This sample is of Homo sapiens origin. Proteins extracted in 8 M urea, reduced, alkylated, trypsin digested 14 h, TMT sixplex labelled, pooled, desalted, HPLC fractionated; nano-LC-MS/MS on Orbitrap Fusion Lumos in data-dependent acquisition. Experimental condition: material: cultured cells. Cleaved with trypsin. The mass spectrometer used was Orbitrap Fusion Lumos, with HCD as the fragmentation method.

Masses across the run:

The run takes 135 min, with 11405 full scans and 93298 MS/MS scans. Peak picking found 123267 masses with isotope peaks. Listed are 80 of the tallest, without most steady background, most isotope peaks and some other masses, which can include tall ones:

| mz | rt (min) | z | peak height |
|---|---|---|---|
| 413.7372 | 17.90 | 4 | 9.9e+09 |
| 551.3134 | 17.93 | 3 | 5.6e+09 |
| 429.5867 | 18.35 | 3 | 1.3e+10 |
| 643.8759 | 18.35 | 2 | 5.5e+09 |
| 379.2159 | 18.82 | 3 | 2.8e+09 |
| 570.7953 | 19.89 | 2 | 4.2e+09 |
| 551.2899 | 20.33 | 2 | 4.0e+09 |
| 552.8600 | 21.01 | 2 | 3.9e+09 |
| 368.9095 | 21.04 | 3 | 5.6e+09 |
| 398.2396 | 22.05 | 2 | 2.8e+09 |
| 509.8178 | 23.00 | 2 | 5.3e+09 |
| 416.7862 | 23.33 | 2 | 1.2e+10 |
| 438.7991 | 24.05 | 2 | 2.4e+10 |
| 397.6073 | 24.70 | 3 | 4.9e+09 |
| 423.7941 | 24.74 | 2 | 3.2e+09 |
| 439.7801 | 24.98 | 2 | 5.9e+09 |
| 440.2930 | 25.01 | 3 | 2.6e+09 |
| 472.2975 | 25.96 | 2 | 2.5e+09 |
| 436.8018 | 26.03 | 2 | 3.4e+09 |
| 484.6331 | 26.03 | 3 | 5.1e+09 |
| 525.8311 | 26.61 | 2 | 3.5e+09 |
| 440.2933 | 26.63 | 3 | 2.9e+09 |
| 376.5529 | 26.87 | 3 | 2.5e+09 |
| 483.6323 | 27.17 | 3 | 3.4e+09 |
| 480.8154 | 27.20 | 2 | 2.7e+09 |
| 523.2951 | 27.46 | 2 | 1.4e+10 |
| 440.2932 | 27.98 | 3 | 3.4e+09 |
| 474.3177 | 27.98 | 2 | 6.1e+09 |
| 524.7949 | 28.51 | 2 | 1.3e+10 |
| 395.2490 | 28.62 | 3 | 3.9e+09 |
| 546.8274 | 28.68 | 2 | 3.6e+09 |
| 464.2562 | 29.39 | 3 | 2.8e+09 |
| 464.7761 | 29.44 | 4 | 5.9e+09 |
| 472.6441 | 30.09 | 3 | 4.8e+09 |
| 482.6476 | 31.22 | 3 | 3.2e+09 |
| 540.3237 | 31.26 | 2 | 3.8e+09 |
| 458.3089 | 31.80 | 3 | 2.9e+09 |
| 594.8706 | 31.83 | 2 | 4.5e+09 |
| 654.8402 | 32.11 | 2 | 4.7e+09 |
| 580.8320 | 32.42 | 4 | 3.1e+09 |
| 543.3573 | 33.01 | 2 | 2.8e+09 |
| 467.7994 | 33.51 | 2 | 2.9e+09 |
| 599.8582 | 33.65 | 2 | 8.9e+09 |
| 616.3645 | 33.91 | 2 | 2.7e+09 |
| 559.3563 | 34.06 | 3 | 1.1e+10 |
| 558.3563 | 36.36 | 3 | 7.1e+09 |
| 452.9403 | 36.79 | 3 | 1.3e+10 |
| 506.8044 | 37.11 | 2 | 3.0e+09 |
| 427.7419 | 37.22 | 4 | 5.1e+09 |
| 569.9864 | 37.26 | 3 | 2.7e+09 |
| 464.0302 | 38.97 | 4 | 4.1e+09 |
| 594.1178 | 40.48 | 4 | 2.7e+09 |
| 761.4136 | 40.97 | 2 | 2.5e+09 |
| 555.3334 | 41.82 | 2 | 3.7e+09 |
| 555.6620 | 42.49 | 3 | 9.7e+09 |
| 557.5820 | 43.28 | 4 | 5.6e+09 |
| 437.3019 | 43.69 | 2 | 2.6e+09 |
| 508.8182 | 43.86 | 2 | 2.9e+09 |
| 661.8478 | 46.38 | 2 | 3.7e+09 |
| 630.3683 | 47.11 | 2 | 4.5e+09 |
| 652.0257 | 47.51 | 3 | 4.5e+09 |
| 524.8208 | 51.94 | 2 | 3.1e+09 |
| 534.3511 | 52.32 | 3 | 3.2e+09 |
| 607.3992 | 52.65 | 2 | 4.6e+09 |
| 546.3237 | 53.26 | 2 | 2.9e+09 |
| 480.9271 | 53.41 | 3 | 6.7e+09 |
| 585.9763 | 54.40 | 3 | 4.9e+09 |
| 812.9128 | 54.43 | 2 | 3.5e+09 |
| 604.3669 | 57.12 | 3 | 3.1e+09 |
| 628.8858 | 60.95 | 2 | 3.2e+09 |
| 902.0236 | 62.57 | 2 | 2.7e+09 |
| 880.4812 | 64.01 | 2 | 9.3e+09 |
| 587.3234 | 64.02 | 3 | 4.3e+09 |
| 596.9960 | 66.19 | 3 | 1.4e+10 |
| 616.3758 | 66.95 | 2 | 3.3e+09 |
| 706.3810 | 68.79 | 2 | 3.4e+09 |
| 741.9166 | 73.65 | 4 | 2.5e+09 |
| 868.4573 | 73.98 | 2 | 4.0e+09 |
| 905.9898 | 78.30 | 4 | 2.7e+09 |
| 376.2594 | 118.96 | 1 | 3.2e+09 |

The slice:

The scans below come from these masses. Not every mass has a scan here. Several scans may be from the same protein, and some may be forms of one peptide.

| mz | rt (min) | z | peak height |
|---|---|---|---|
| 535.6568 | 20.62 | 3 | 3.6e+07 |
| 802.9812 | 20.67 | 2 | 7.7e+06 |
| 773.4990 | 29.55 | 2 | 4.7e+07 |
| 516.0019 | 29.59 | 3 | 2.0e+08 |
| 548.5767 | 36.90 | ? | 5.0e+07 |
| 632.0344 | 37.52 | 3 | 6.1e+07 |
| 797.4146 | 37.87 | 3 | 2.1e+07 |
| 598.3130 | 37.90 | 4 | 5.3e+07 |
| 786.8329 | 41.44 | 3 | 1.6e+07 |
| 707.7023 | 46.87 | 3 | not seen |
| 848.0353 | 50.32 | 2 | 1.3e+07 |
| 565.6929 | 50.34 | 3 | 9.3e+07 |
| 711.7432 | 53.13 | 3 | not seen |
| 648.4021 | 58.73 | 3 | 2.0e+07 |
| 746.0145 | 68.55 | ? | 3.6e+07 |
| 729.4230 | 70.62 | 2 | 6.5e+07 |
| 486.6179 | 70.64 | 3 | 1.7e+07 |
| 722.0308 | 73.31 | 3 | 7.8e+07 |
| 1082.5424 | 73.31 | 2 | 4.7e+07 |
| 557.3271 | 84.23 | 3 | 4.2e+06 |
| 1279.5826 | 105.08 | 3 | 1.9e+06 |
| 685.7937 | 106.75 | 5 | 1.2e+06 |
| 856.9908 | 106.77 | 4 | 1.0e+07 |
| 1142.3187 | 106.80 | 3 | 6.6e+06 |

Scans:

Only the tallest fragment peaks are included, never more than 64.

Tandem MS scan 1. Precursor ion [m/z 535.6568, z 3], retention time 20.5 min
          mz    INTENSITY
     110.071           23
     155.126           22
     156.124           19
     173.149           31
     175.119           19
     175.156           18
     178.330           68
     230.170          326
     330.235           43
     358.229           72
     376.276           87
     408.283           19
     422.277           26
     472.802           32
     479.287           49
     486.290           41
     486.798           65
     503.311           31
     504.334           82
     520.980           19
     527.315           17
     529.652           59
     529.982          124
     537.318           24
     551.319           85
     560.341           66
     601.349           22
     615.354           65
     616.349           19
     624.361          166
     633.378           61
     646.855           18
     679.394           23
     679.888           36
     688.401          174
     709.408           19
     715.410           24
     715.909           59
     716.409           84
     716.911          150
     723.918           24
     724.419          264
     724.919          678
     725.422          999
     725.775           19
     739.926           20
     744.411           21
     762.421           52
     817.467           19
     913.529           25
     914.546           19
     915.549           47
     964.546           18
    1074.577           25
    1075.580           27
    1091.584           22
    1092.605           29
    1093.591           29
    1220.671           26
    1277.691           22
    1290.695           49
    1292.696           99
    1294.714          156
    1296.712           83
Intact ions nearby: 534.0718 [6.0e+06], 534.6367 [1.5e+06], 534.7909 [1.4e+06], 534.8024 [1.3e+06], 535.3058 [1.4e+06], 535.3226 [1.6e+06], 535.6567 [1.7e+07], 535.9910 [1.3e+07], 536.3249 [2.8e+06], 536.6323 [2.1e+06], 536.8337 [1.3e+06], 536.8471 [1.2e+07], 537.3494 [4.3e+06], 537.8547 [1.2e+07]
Annotation: {"230.170": "intact tag", "330.235": "a1", "358.229": "b1", "376.276": "y1", "422.277": "b3^2", "486.290": "b2", "486.798": "b4^2", "504.334": "y2", "529.652": "prec-H2O^3", "529.982": "prec-NH3^3", "551.319": "b5^2", "560.341": "y5^2", "615.354": "b6^2", "616.349": "y3-NH3", "633.378": "y3", "744.411": "y4-H2O", "762.421": "y4"}
Leading candidate: [TMT6plex]-QQK[TMT6plex]EEQK[TMT6plex]
Certainty: 99%
Competing matches: none
Source protein: Arginine and glutamate-rich protein 1 (ARGLU1, Q9NWB6)

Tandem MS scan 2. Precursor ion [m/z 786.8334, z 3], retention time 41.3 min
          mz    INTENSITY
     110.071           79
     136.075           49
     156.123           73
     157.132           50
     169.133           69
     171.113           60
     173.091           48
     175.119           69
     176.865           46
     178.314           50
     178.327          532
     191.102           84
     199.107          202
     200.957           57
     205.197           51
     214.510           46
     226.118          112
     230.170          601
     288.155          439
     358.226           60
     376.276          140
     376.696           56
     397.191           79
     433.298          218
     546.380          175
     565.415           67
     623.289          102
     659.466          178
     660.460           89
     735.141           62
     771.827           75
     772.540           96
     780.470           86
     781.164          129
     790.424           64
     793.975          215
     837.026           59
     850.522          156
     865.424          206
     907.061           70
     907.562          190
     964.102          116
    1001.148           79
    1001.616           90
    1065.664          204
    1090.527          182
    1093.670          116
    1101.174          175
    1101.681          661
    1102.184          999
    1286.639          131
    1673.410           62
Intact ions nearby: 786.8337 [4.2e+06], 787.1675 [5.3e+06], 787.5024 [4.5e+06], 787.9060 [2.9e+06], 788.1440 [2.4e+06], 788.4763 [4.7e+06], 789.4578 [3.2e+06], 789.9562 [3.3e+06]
Annotation: {"230.170": "intact tag", "358.226": "b1", "376.276": "y1", "433.298": "y2", "546.380": "y3", "565.415": "y6^2", "659.466": "y4", "772.540": "y5", "781.164": "prec-NH3^3", "793.975": "b7^2", "850.522": "b8^2", "907.061": "b9^2", "1001.148": "y11^2"}
Leading candidate: [TMT6plex]-QQK[TMT6plex]EEQK[TMT6plex]IILGK[TMT6plex]
Certainty: 99%
Competing matches: none
Source protein: Arginine and glutamate-rich protein 1 (ARGLU1, Q9NWB6)

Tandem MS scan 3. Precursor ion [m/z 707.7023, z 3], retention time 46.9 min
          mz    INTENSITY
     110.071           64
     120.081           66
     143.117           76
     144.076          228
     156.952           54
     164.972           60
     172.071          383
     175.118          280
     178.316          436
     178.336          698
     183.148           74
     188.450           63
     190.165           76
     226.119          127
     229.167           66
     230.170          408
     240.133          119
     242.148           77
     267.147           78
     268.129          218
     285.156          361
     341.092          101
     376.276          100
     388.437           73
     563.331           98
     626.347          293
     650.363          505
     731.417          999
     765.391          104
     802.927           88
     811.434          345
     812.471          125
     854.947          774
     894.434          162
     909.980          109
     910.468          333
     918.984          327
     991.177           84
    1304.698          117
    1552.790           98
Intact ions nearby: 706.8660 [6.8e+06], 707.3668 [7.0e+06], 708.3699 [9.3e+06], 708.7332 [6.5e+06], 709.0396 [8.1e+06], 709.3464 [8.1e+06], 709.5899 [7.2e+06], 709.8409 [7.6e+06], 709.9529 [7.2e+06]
Annotation: {"120.081": "immonium F", "144.076": "a2", "172.071": "b2", "175.118": "y1", "230.170": "intact tag", "242.148": "internal LQ", "267.147": "b3-H2O", "268.129": "b3-NH3", "285.156": "b3", "563.331": "y4", "626.347": "y8^2", "650.363": "y5", "731.417": "y10^2", "765.391": "y6", "802.927": "y11-NH3^2", "811.434": "y11^2", "812.471": "internal PIK[TMT6plex]ED", "854.947": "y12^2", "894.434": "y7", "910.468": "y13-NH3^2", "918.984": "y13^2"}
Leading candidate: NGLQSC[Carbamidomethyl]PIK[TMT6plex]EDSFLQR
Certainty: 99%
Competing matches: none
Source protein: Epidermal growth factor receptor (EGFR, P00533)

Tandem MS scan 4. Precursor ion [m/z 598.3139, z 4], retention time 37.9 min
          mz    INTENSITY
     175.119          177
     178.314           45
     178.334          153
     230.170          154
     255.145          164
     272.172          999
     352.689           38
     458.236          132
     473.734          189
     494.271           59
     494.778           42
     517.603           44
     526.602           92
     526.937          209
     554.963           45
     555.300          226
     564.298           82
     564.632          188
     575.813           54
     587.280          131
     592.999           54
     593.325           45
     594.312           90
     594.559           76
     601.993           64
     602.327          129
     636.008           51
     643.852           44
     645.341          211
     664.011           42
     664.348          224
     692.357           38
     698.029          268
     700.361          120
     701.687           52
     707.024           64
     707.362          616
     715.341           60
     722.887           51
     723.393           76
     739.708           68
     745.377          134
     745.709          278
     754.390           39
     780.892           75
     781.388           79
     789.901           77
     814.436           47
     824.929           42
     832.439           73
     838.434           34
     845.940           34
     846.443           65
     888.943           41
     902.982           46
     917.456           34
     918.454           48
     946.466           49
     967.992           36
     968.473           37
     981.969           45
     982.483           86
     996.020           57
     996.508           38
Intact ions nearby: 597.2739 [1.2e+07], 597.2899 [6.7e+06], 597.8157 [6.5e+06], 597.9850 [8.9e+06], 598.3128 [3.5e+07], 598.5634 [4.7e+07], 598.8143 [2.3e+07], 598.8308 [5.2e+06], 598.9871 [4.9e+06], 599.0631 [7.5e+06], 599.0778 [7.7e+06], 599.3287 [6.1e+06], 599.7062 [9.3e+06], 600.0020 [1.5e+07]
Annotation: {"175.119": "y1", "230.170": "intact tag", "255.145": "y2-NH3", "272.172": "y2", "458.236": "y4", "473.734": "b6^2", "526.602": "b9^3", "555.300": "b3-NH3", "564.298": "b10^3", "587.280": "y5", "601.993": "b11^3", "602.327": "b11^3 isotope", "643.852": "b7-NH3^2", "664.011": "b13^3", "700.361": "y6", "707.024": "b14^3", "715.341": "b4-NH3", "722.887": "y10^2", "723.393": "y10^2 isotope", "780.892": "b9-NH3^2", "781.388": "b9-NH3^2 isotope", "845.940": "b10^2", "846.443": "b10^2 isotope", "946.466": "b6"}
Leading candidate: [TMT6plex]-GREC[Carbamidomethyl]VDK[TMT6plex]C[Carbamidomethyl]NLLEGEPR
Certainty: 99%
Competing matches: none
Source protein: Epidermal growth factor receptor (EGFR, P00533)

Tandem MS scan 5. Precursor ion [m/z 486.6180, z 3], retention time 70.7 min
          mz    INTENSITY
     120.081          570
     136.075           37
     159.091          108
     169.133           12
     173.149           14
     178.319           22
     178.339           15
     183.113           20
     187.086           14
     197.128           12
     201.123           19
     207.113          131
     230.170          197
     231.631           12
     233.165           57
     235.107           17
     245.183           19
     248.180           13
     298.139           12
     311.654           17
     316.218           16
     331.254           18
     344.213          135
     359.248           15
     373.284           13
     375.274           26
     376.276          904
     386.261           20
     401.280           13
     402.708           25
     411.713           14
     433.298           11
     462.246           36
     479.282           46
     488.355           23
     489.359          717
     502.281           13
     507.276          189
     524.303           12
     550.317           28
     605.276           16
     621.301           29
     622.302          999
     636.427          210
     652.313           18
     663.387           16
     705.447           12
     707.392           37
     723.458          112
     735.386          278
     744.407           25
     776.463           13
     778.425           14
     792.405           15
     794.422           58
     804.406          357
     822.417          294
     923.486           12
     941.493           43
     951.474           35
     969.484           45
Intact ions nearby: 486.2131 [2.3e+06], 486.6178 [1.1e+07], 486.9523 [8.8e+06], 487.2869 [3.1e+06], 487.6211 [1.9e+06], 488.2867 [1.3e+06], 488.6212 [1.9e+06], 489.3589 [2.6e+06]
Annotation: {"120.081": "immonium F", "136.075": "immonium Y", "183.113": "internal LS-H2O", "201.123": "internal LS", "207.113": "internal SF-CO", "230.170": "intact tag", "235.107": "internal SF", "245.183": "y2^2", "316.218": "a1", "344.213": "b1", "359.248": "y1-NH3", "376.276": "y1", "479.282": "a2", "489.359": "y2", "507.276": "b2", "605.276": "b3-NH3", "622.302": "b3", "636.427": "y3", "705.447": "y4-H2O", "707.392": "a4", "723.458": "y4", "735.386": "b4", "794.422": "a5", "804.406": "b5-H2O", "822.417": "b5", "941.493": "a6", "951.474": "b6-H2O", "969.484": "b6"}
Leading candidate: [TMT6plex]-NYDLSFLK[TMT6plex]
Certainty: 99%
Competing matches: none
Source protein: Epidermal growth factor receptor (EGFR, P00533)

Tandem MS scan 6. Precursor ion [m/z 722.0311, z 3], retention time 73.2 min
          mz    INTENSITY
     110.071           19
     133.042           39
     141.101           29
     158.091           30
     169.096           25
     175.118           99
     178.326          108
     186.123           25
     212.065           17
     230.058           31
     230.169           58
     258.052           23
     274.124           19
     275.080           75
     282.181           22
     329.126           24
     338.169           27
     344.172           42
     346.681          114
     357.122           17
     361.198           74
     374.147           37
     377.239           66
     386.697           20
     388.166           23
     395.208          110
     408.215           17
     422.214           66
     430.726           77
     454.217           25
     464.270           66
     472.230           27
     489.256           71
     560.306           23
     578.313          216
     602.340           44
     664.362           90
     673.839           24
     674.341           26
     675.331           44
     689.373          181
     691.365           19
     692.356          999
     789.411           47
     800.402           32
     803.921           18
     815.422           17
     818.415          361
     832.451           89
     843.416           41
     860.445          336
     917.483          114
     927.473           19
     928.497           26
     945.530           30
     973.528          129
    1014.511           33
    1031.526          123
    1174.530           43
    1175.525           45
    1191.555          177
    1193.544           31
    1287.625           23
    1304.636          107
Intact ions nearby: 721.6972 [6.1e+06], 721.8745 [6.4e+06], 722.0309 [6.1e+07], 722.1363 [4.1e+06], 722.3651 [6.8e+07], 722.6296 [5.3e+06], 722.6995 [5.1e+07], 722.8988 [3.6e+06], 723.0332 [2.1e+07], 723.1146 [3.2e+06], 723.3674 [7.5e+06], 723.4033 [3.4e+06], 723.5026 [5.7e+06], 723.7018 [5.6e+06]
Annotation: {"133.042": "immonium C(cam)", "141.101": "internal PA-CO", "158.091": "y1-NH3", "169.096": "internal PA", "175.118": "y1", "230.169": "intact tag", "274.124": "internal LC[Carbamidomethyl]", "275.080": "internal C[Carbamidomethyl]N", "282.181": "internal PAL", "344.172": "y2-NH3", "361.198": "y2", "374.147": "internal C[Carbamidomethyl]NV", "377.239": "b1", "388.166": "internal LC[Carbamidomethyl]N", "464.270": "b2", "472.230": "y3-NH3", "489.256": "y3", "560.306": "b3-H2O", "578.313": "b3", "602.340": "y4", "664.362": "a4", "674.341": "b4-H2O", "675.331": "b4-NH3", "689.373": "y5", "692.356": "b4", "789.411": "b5", "800.402": "y6-H2O", "818.415": "y6", "832.451": "a6", "843.416": "b6-NH3", "860.445": "b6", "917.483": "y7", "945.530": "a7", "973.528": "b7", "1031.526": "y8", "1174.530": "y9-NH3", "1175.525": "y9-NH3 isotope", "1191.555": "y9", "1287.625": "y10-NH3", "1304.636": "y10"}
Leading candidate: [TMT6plex]-FSNNPALC[Carbamidomethyl]NVESIQWR
Certainty: 99%
Competing matches: none
Source protein: Epidermal growth factor receptor (EGFR, P00533)

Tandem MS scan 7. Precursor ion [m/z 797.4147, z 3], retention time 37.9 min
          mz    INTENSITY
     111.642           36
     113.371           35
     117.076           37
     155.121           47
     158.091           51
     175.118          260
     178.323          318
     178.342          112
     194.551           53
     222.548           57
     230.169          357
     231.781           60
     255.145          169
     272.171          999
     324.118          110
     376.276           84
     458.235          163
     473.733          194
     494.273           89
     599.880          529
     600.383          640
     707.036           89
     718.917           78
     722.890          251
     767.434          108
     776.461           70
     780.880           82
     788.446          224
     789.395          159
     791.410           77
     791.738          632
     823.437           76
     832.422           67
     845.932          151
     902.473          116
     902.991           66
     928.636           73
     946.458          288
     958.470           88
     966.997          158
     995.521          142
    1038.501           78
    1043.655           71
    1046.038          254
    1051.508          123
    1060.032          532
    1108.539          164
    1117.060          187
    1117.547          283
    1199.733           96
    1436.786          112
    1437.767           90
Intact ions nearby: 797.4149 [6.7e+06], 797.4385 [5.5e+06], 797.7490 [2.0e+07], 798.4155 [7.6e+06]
The same neutral mass as scan 4, at another charge and at about the same time. Shared peaks include scan 4's b6, b6^2, b10^2, y1, y2, y4 and y10^2.
Annotation: {"158.091": "y1-NH3", "175.118": "y1", "230.169": "intact tag", "255.145": "y2-NH3", "272.171": "y2", "458.235": "y4", "473.733": "b6^2", "722.890": "y10^2", "780.880": "b9-NH3^2", "789.395": "b9^2", "791.410": "prec-H2O^3", "791.738": "prec-NH3^3", "845.932": "b10^2", "902.473": "b11^2", "946.458": "b6", "966.997": "b12^2", "995.521": "b13^2", "1051.508": "b14-NH3^2", "1060.032": "b14^2"}
Leading candidate: [TMT6plex]-GREC[Carbamidomethyl]VDK[TMT6plex]C[Carbamidomethyl]NLLEGEPR
Certainty: 99%
Competing matches: none
Source protein: Epidermal growth factor receptor (EGFR, P00533)

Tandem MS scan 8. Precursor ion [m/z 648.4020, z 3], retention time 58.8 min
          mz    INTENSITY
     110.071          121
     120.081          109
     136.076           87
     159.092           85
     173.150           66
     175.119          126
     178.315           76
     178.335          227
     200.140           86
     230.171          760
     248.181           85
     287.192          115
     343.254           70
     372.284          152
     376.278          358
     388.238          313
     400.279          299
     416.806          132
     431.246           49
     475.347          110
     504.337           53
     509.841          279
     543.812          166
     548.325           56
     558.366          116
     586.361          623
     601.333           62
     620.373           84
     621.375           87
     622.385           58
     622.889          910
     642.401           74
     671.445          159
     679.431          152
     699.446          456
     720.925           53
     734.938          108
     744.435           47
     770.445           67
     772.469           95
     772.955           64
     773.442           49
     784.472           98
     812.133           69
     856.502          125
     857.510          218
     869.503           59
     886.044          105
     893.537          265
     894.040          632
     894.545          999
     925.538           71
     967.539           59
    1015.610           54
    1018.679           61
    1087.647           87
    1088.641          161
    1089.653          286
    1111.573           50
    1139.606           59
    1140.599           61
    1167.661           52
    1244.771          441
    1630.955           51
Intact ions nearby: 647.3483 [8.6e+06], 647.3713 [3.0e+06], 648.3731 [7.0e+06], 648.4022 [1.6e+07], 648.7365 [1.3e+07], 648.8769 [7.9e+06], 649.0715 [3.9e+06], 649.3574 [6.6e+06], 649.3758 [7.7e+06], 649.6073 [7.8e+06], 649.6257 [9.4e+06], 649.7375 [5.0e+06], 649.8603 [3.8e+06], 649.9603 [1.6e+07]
Annotation: {"159.092": "immonium W", "230.171": "intact tag", "287.192": "b1", "372.284": "a2", "376.278": "y1", "400.279": "b2", "416.806": "y3^2", "475.347": "y2", "509.841": "y5^2", "558.366": "a3", "586.361": "b3", "622.889": "y7^2", "642.401": "prec-H2O^3", "671.445": "a4", "679.431": "y8^2", "699.446": "b4", "734.938": "b9^2", "772.469": "y9^2", "784.472": "b10^2", "869.503": "internal PEGEK[TMT6plex]V", "925.538": "b6", "1018.679": "y5", "1244.771": "y7"}
Leading candidate: [TMT6plex]-GLWIPEGEK[TMT6plex]VK[TMT6plex]
Certainty: 99%
Competing matches: none
Source protein: Epidermal growth factor receptor (EGFR, P00533)

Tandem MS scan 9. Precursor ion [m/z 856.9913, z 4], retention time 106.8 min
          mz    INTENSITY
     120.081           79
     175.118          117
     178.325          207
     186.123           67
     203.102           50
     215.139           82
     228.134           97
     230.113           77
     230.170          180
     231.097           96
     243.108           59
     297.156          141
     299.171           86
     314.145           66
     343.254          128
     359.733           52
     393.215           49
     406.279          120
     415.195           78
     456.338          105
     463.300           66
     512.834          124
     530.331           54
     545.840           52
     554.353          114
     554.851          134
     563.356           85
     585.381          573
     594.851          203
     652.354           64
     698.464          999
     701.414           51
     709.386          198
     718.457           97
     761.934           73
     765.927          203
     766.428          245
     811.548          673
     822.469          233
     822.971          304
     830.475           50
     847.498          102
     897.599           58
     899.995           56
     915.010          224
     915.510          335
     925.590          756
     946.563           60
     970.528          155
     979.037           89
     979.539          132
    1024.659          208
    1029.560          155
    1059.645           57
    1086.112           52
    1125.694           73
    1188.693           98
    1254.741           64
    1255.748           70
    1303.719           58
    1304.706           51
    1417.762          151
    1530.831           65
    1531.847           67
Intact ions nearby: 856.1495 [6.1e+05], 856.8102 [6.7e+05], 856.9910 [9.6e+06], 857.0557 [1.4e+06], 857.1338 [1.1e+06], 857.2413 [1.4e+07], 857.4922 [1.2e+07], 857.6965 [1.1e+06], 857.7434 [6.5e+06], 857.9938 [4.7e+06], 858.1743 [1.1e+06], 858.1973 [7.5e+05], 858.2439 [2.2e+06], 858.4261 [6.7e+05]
Annotation: {"175.118": "y1", "203.102": "internal TE-CO", "215.139": "internal LT", "228.134": "internal LN", "230.113": "internal TQ", "230.170": "intact tag", "231.097": "internal TE", "243.108": "internal QN", "299.171": "internal NAL", "314.145": "internal QNA", "343.254": "b1", "359.733": "y3^2", "415.195": "internal VEW", "456.338": "b2", "530.331": "y6^2", "585.381": "b3", "594.851": "y7^2", "698.464": "b4", "709.386": "y9^2", "718.457": "y3", "765.927": "y10^2", "766.428": "y10^2 isotope", "811.548": "b5", "822.469": "y11^2", "822.971": "y11^2 isotope", "830.475": "y4-NH3", "847.498": "y4", "897.599": "a6", "915.010": "y13^2", "915.510": "y13^2 isotope", "925.590": "b6", "946.563": "y5", "970.528": "y14-NH3^2", "979.037": "y14^2", "979.539": "y14^2 isotope", "1024.659": "b7", "1029.560": "y15^2", "1059.645": "y6", "1086.112": "y16^2", "1188.693": "y7", "1254.741": "b9", "1255.748": "b9 isotope", "1303.719": "y8", "1417.762": "y9"}
Leading candidate: [TMT6plex]-IIELLNVTELTQNALINDELVEWK[TMT6plex]R
Certainty: 99%
Competing matches: none
Source protein: Signal transducer and activator of transcription 1-alpha/beta (STAT1, P42224)

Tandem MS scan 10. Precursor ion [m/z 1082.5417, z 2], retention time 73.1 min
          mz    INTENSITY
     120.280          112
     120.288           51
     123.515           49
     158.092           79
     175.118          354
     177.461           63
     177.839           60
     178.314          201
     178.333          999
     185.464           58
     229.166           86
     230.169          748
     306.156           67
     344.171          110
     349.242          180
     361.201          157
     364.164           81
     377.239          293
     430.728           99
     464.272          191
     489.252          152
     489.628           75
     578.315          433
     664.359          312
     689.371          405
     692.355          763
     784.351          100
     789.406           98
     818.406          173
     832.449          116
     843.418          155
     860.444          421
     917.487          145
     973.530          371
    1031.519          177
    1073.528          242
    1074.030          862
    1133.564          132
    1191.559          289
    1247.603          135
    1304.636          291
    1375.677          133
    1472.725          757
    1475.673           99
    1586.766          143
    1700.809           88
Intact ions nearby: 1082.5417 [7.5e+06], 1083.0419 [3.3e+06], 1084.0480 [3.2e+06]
The same neutral mass as scan 6, at another charge and at about the same time. Recurring here: scan 6's y2, y3, y5, y6, y7, y8, y9 and y10.
Annotation: {"158.092": "y1-NH3", "175.118": "y1", "230.169": "intact tag", "344.171": "y2-NH3", "349.242": "a1", "361.201": "y2", "377.239": "b1", "464.272": "b2", "489.252": "y3", "578.315": "b3", "664.359": "a4", "689.371": "y5", "692.355": "b4", "789.406": "b5", "818.406": "y6", "832.449": "a6", "843.418": "b6-NH3", "860.444": "b6", "917.487": "y7", "973.530": "b7", "1031.519": "y8", "1073.528": "prec-H2O^2", "1074.030": "prec-NH3^2", "1133.564": "b8", "1191.559": "y9", "1247.603": "b9", "1304.636": "y10", "1375.677": "y11", "1472.725": "y12", "1586.766": "y13", "1700.809": "y14"}
Leading candidate: [TMT6plex]-FSNNPALC[Carbamidomethyl]NVESIQWR
Certainty: 99%
Competing matches: none
Source protein: Epidermal growth factor receptor (EGFR, P00533)

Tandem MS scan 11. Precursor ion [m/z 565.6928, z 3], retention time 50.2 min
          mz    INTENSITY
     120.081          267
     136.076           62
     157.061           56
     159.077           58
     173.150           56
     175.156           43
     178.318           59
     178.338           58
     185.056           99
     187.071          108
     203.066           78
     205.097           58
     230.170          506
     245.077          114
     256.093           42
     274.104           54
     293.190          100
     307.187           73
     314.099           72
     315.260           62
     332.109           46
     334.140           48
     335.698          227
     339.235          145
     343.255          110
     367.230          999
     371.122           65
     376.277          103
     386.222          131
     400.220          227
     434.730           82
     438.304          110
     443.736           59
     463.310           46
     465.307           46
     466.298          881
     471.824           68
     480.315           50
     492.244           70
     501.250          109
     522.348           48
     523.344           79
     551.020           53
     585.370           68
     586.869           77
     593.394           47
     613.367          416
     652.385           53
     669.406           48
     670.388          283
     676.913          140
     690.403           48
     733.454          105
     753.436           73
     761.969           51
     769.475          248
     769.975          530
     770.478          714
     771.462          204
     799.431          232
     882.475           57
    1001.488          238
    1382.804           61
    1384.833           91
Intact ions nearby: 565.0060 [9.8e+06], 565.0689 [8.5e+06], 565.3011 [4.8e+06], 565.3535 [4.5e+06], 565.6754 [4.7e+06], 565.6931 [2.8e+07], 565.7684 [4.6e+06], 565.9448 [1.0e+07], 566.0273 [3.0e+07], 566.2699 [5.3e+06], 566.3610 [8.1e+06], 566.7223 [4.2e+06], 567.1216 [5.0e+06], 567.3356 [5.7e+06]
Annotation: {"120.081": "immonium F", "230.170": "intact tag", "315.260": "a1", "343.255": "b1", "376.277": "y1", "463.310": "b4-NH3^2", "471.824": "b4^2", "522.348": "b5^2", "523.344": "y2", "586.869": "b6^2", "652.385": "y3", "676.913": "y7^2", "753.436": "y4", "882.475": "y5"}
Leading candidate: [TMT6plex]-ILK[TMT6plex]ETEFK[TMT6plex]
Certainty: 90%
Competing matches: none
Source protein: Epidermal growth factor receptor (EGFR, P00533)

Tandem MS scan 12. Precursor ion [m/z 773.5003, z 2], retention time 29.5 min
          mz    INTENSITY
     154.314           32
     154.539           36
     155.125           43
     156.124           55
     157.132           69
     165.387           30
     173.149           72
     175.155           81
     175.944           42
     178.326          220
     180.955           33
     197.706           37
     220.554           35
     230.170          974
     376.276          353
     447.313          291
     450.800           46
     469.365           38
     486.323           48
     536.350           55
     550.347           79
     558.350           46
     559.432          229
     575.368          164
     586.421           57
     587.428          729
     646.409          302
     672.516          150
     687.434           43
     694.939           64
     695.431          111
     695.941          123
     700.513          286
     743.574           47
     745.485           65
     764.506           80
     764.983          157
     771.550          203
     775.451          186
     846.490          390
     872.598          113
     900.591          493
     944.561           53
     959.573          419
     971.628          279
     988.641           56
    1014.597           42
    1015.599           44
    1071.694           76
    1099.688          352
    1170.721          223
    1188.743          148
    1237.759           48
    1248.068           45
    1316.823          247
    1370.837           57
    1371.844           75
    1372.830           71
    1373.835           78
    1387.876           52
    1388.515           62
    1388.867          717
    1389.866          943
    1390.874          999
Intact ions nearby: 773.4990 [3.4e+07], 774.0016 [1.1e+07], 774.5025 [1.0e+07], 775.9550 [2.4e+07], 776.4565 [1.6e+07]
Annotation: {"230.170": "intact tag", "376.276": "y1", "447.313": "y2", "450.800": "b4^2", "486.323": "b5^2", "550.347": "b6^2", "558.350": "y3-NH3", "559.432": "a1", "575.368": "y3", "587.428": "b1", "646.409": "y4", "672.516": "a2", "700.513": "b2", "764.983": "prec-NH3^2", "771.550": "b3", "775.451": "y5", "846.490": "y6", "872.598": "a4", "900.591": "b4", "959.573": "y7", "971.628": "b5", "1071.694": "a6", "1099.688": "b6", "1170.721": "b7"}
Leading candidate: [TMT6plex]-K[TMT6plex]IAEAQAK[TMT6plex]
Certainty: 99%
Competing matches: none
Source protein: Arginine and glutamate-rich protein 1 (ARGLU1, Q9NWB6)

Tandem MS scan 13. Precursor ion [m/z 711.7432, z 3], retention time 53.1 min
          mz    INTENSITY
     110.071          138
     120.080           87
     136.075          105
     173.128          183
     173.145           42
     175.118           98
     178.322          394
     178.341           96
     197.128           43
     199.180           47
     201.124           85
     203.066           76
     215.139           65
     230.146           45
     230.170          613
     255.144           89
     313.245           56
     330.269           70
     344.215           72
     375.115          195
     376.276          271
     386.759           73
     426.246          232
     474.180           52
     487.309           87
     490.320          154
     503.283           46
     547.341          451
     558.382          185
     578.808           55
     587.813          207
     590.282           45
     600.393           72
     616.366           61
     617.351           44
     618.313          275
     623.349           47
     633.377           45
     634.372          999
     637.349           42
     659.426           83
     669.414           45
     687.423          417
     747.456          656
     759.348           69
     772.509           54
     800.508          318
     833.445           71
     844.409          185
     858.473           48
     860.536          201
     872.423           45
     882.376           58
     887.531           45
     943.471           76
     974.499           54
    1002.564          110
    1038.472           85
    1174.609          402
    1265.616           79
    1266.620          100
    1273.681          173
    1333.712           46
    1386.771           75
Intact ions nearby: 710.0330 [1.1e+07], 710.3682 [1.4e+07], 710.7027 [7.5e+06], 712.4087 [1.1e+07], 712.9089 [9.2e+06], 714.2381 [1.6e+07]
Annotation: {"173.128": "a2", "201.124": "b2", "203.066": "internal SD", "230.170": "intact tag", "344.215": "b4^2", "375.115": "internal SDGD", "376.276": "y1", "487.309": "internal K[TMT6plex]E", "490.320": "y2", "547.341": "y3", "558.382": "b3", "578.808": "b9-H2O^2", "587.813": "b9^2", "600.393": "internal LK[TMT6plex]E", "616.366": "y4-H2O", "617.351": "y4-NH3", "634.372": "y4", "637.349": "b10^2", "659.426": "a4", "669.414": "b4-H2O", "687.423": "b4", "747.456": "y5", "772.509": "a5", "800.508": "b5", "860.536": "y6", "887.531": "b6", "1002.564": "b7", "1174.609": "b9", "1273.681": "b10", "1333.712": "y11", "1386.771": "b11"}
Leading candidate: SLK[TMT6plex]EISDGDVIISGNK[TMT6plex]
Certainty: 99%
Competing matches: none
Source protein: Epidermal growth factor receptor (EGFR, P00533)

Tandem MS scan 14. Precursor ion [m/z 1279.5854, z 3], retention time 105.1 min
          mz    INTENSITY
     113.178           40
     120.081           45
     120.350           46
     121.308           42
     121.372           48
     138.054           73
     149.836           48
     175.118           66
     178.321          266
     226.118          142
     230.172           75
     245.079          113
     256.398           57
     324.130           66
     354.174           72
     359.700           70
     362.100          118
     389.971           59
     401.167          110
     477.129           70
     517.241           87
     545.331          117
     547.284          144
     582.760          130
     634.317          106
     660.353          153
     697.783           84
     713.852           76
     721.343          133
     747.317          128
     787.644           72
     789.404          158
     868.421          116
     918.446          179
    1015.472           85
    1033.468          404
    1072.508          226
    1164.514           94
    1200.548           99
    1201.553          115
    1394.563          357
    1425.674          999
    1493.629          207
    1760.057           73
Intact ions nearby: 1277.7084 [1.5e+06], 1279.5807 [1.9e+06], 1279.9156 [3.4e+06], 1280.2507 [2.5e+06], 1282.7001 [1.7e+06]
Annotation: {"120.081": "immonium F", "175.118": "y1", "226.118": "internal PQ", "230.172": "intact tag", "354.174": "internal PQQ", "362.100": "internal DMD", "401.167": "internal VDAD", "477.129": "internal DMDD", "545.331": "b3", "547.284": "y5", "634.317": "y6", "660.353": "b4", "721.343": "y7", "789.404": "b5", "868.421": "y8", "918.446": "b6", "1015.472": "y9", "1033.468": "b7", "1072.508": "y10", "1164.514": "b8", "1200.548": "y11", "1201.553": "y11 isotope", "1394.563": "b10", "1425.674": "y13", "1493.629": "b11"}
Leading candidate: [TMT6plex]-ALMDEEDMDDVVDADEYLIPQQGFFSSPSTSR
Certainty: 99%
Competing matches: none
Source protein: Epidermal growth factor receptor (EGFR, P00533)

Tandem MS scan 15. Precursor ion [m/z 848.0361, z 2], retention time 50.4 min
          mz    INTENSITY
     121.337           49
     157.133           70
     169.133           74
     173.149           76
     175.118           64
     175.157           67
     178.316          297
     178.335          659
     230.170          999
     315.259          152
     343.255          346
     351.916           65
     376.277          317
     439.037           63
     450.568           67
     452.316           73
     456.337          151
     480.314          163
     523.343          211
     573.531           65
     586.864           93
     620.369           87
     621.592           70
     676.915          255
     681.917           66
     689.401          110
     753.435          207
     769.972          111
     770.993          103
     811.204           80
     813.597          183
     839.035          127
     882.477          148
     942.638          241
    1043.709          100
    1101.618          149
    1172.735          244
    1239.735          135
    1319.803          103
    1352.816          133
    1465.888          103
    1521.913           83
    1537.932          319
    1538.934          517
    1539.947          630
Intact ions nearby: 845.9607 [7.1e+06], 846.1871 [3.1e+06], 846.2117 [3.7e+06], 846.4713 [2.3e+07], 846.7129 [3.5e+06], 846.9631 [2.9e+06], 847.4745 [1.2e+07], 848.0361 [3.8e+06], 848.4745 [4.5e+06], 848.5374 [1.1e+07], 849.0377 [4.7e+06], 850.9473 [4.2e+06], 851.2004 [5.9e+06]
The same neutral mass as scan 11, at another charge and at about the same time. The peaks in common include that scan's b1, b6^2, y1, y2, y4, y5 and y7^2.
Annotation: {"230.170": "intact tag", "315.259": "a1", "343.255": "b1", "376.277": "y1", "456.337": "b2", "523.343": "y2", "586.864": "b6^2", "620.369": "y6^2", "676.915": "y7^2", "753.435": "y4", "813.597": "b3", "839.035": "prec-H2O^2", "882.477": "y5", "942.638": "b4", "1172.735": "b6", "1239.735": "y6", "1319.803": "b7", "1352.816": "y7"}
Leading candidate: [TMT6plex]-ILK[TMT6plex]ETEFK[TMT6plex]
Certainty: 99%
Competing matches: none
Source protein: Epidermal growth factor receptor (EGFR, P00533)

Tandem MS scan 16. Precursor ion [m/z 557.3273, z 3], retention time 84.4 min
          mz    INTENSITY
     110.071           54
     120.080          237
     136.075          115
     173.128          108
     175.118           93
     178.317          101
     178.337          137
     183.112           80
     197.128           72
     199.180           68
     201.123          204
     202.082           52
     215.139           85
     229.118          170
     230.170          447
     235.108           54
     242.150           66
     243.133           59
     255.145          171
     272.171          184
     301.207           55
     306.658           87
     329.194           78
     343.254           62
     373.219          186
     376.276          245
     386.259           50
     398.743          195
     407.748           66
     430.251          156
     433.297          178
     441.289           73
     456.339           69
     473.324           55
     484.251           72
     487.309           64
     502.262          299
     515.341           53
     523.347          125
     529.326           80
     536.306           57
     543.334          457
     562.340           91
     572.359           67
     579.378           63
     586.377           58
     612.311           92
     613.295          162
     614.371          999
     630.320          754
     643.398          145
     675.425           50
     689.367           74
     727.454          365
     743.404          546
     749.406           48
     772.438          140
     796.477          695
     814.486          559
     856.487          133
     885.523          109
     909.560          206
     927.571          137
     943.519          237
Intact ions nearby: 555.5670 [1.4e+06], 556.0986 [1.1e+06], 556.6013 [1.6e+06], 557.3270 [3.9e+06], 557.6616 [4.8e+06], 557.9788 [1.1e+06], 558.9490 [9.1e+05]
Annotation: {"173.128": "internal LS-CO", "175.118": "y1", "183.112": "internal LS-H2O", "201.123": "internal LS", "215.139": "internal EL-CO", "230.170": "intact tag", "242.150": "internal LQ", "243.133": "internal EL", "255.145": "y2-NH3", "272.171": "y2", "301.207": "b1", "306.658": "y5-H2O^2", "373.219": "y3", "430.251": "b2", "484.251": "y4-H2O", "502.262": "y4", "515.341": "a3", "543.334": "b3", "586.377": "a4", "612.311": "y5-H2O", "613.295": "y5-NH3", "614.371": "b4", "630.320": "y5", "727.454": "b5", "743.404": "y6", "796.477": "b6-H2O", "814.486": "b6", "856.487": "y7", "909.560": "b7-H2O", "927.571": "b7", "943.519": "y8"}
Leading candidate: [TMT6plex]-AELALSLLQETPR
Certainty: 99%
Competing matches: none
Source protein: E3 ubiquitin-protein ligase RNF31 (RNF31, Q96EP0)

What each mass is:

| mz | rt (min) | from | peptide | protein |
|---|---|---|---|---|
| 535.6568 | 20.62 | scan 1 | [TMT6plex]-QQK[TMT6plex]EEQK[TMT6plex] | ARGLU1 |
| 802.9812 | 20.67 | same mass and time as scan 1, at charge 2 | [TMT6plex]-QQK[TMT6plex]EEQK[TMT6plex] | ARGLU1 |
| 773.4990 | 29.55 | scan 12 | [TMT6plex]-K[TMT6plex]IAEAQAK[TMT6plex] | ARGLU1 |
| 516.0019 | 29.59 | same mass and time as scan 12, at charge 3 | [TMT6plex]-K[TMT6plex]IAEAQAK[TMT6plex] | ARGLU1 |
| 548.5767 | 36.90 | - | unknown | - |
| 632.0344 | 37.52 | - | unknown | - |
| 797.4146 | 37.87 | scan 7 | [TMT6plex]-GREC[Carbamidomethyl]VDK[TMT6plex]C[Carbamidomethyl]NLLEGEPR | EGFR |
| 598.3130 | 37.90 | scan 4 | [TMT6plex]-GREC[Carbamidomethyl]VDK[TMT6plex]C[Carbamidomethyl]NLLEGEPR | EGFR |
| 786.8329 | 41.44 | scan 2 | [TMT6plex]-QQK[TMT6plex]EEQK[TMT6plex]IILGK[TMT6plex] | ARGLU1 |
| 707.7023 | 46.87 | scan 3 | NGLQSC[Carbamidomethyl]PIK[TMT6plex]EDSFLQR | EGFR |
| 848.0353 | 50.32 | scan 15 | [TMT6plex]-ILK[TMT6plex]ETEFK[TMT6plex] | EGFR |
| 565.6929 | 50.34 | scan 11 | [TMT6plex]-ILK[TMT6plex]ETEFK[TMT6plex] | EGFR |
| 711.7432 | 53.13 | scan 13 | SLK[TMT6plex]EISDGDVIISGNK[TMT6plex] | EGFR |
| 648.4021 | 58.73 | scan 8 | [TMT6plex]-GLWIPEGEK[TMT6plex]VK[TMT6plex] | EGFR |
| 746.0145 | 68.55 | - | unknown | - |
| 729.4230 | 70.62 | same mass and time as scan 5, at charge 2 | [TMT6plex]-NYDLSFLK[TMT6plex] | EGFR |
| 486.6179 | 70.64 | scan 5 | [TMT6plex]-NYDLSFLK[TMT6plex] | EGFR |
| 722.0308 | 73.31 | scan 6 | [TMT6plex]-FSNNPALC[Carbamidomethyl]NVESIQWR | EGFR |
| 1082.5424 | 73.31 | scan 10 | [TMT6plex]-FSNNPALC[Carbamidomethyl]NVESIQWR | EGFR |
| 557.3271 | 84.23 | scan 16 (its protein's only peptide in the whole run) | [TMT6plex]-AELALSLLQETPR | RNF31 (rests on one peptide) |
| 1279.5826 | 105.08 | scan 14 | [TMT6plex]-ALMDEEDMDDVVDADEYLIPQQGFFSSPSTSR | EGFR |
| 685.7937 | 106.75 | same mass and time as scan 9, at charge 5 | [TMT6plex]-IIELLNVTELTQNALINDELVEWK[TMT6plex]R | STAT1 |
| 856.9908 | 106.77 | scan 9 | [TMT6plex]-IIELLNVTELTQNALINDELVEWK[TMT6plex]R | STAT1 |
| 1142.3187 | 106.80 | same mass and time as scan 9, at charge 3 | [TMT6plex]-IIELLNVTELTQNALINDELVEWK[TMT6plex]R | STAT1 |

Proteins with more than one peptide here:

- Scans 1, 2 and 12: 3 peptides of Arginine and glutamate-rich protein 1 (ARGLU1, Q9NWB6). These scans cover residues 211-218 and 247-258 of its 273 residues.
- Scans 3, 4, 5, 6, 7, 8, 10, 11, 13, 14 and 15: 8 peptides of Epidermal growth factor receptor (EGFR, P00533). These scans cover residues 73-80, 150-165, 452-467, 532-547, 706-713, 729-739, 1000-1031 and 1053-1068 of its 1210 residues.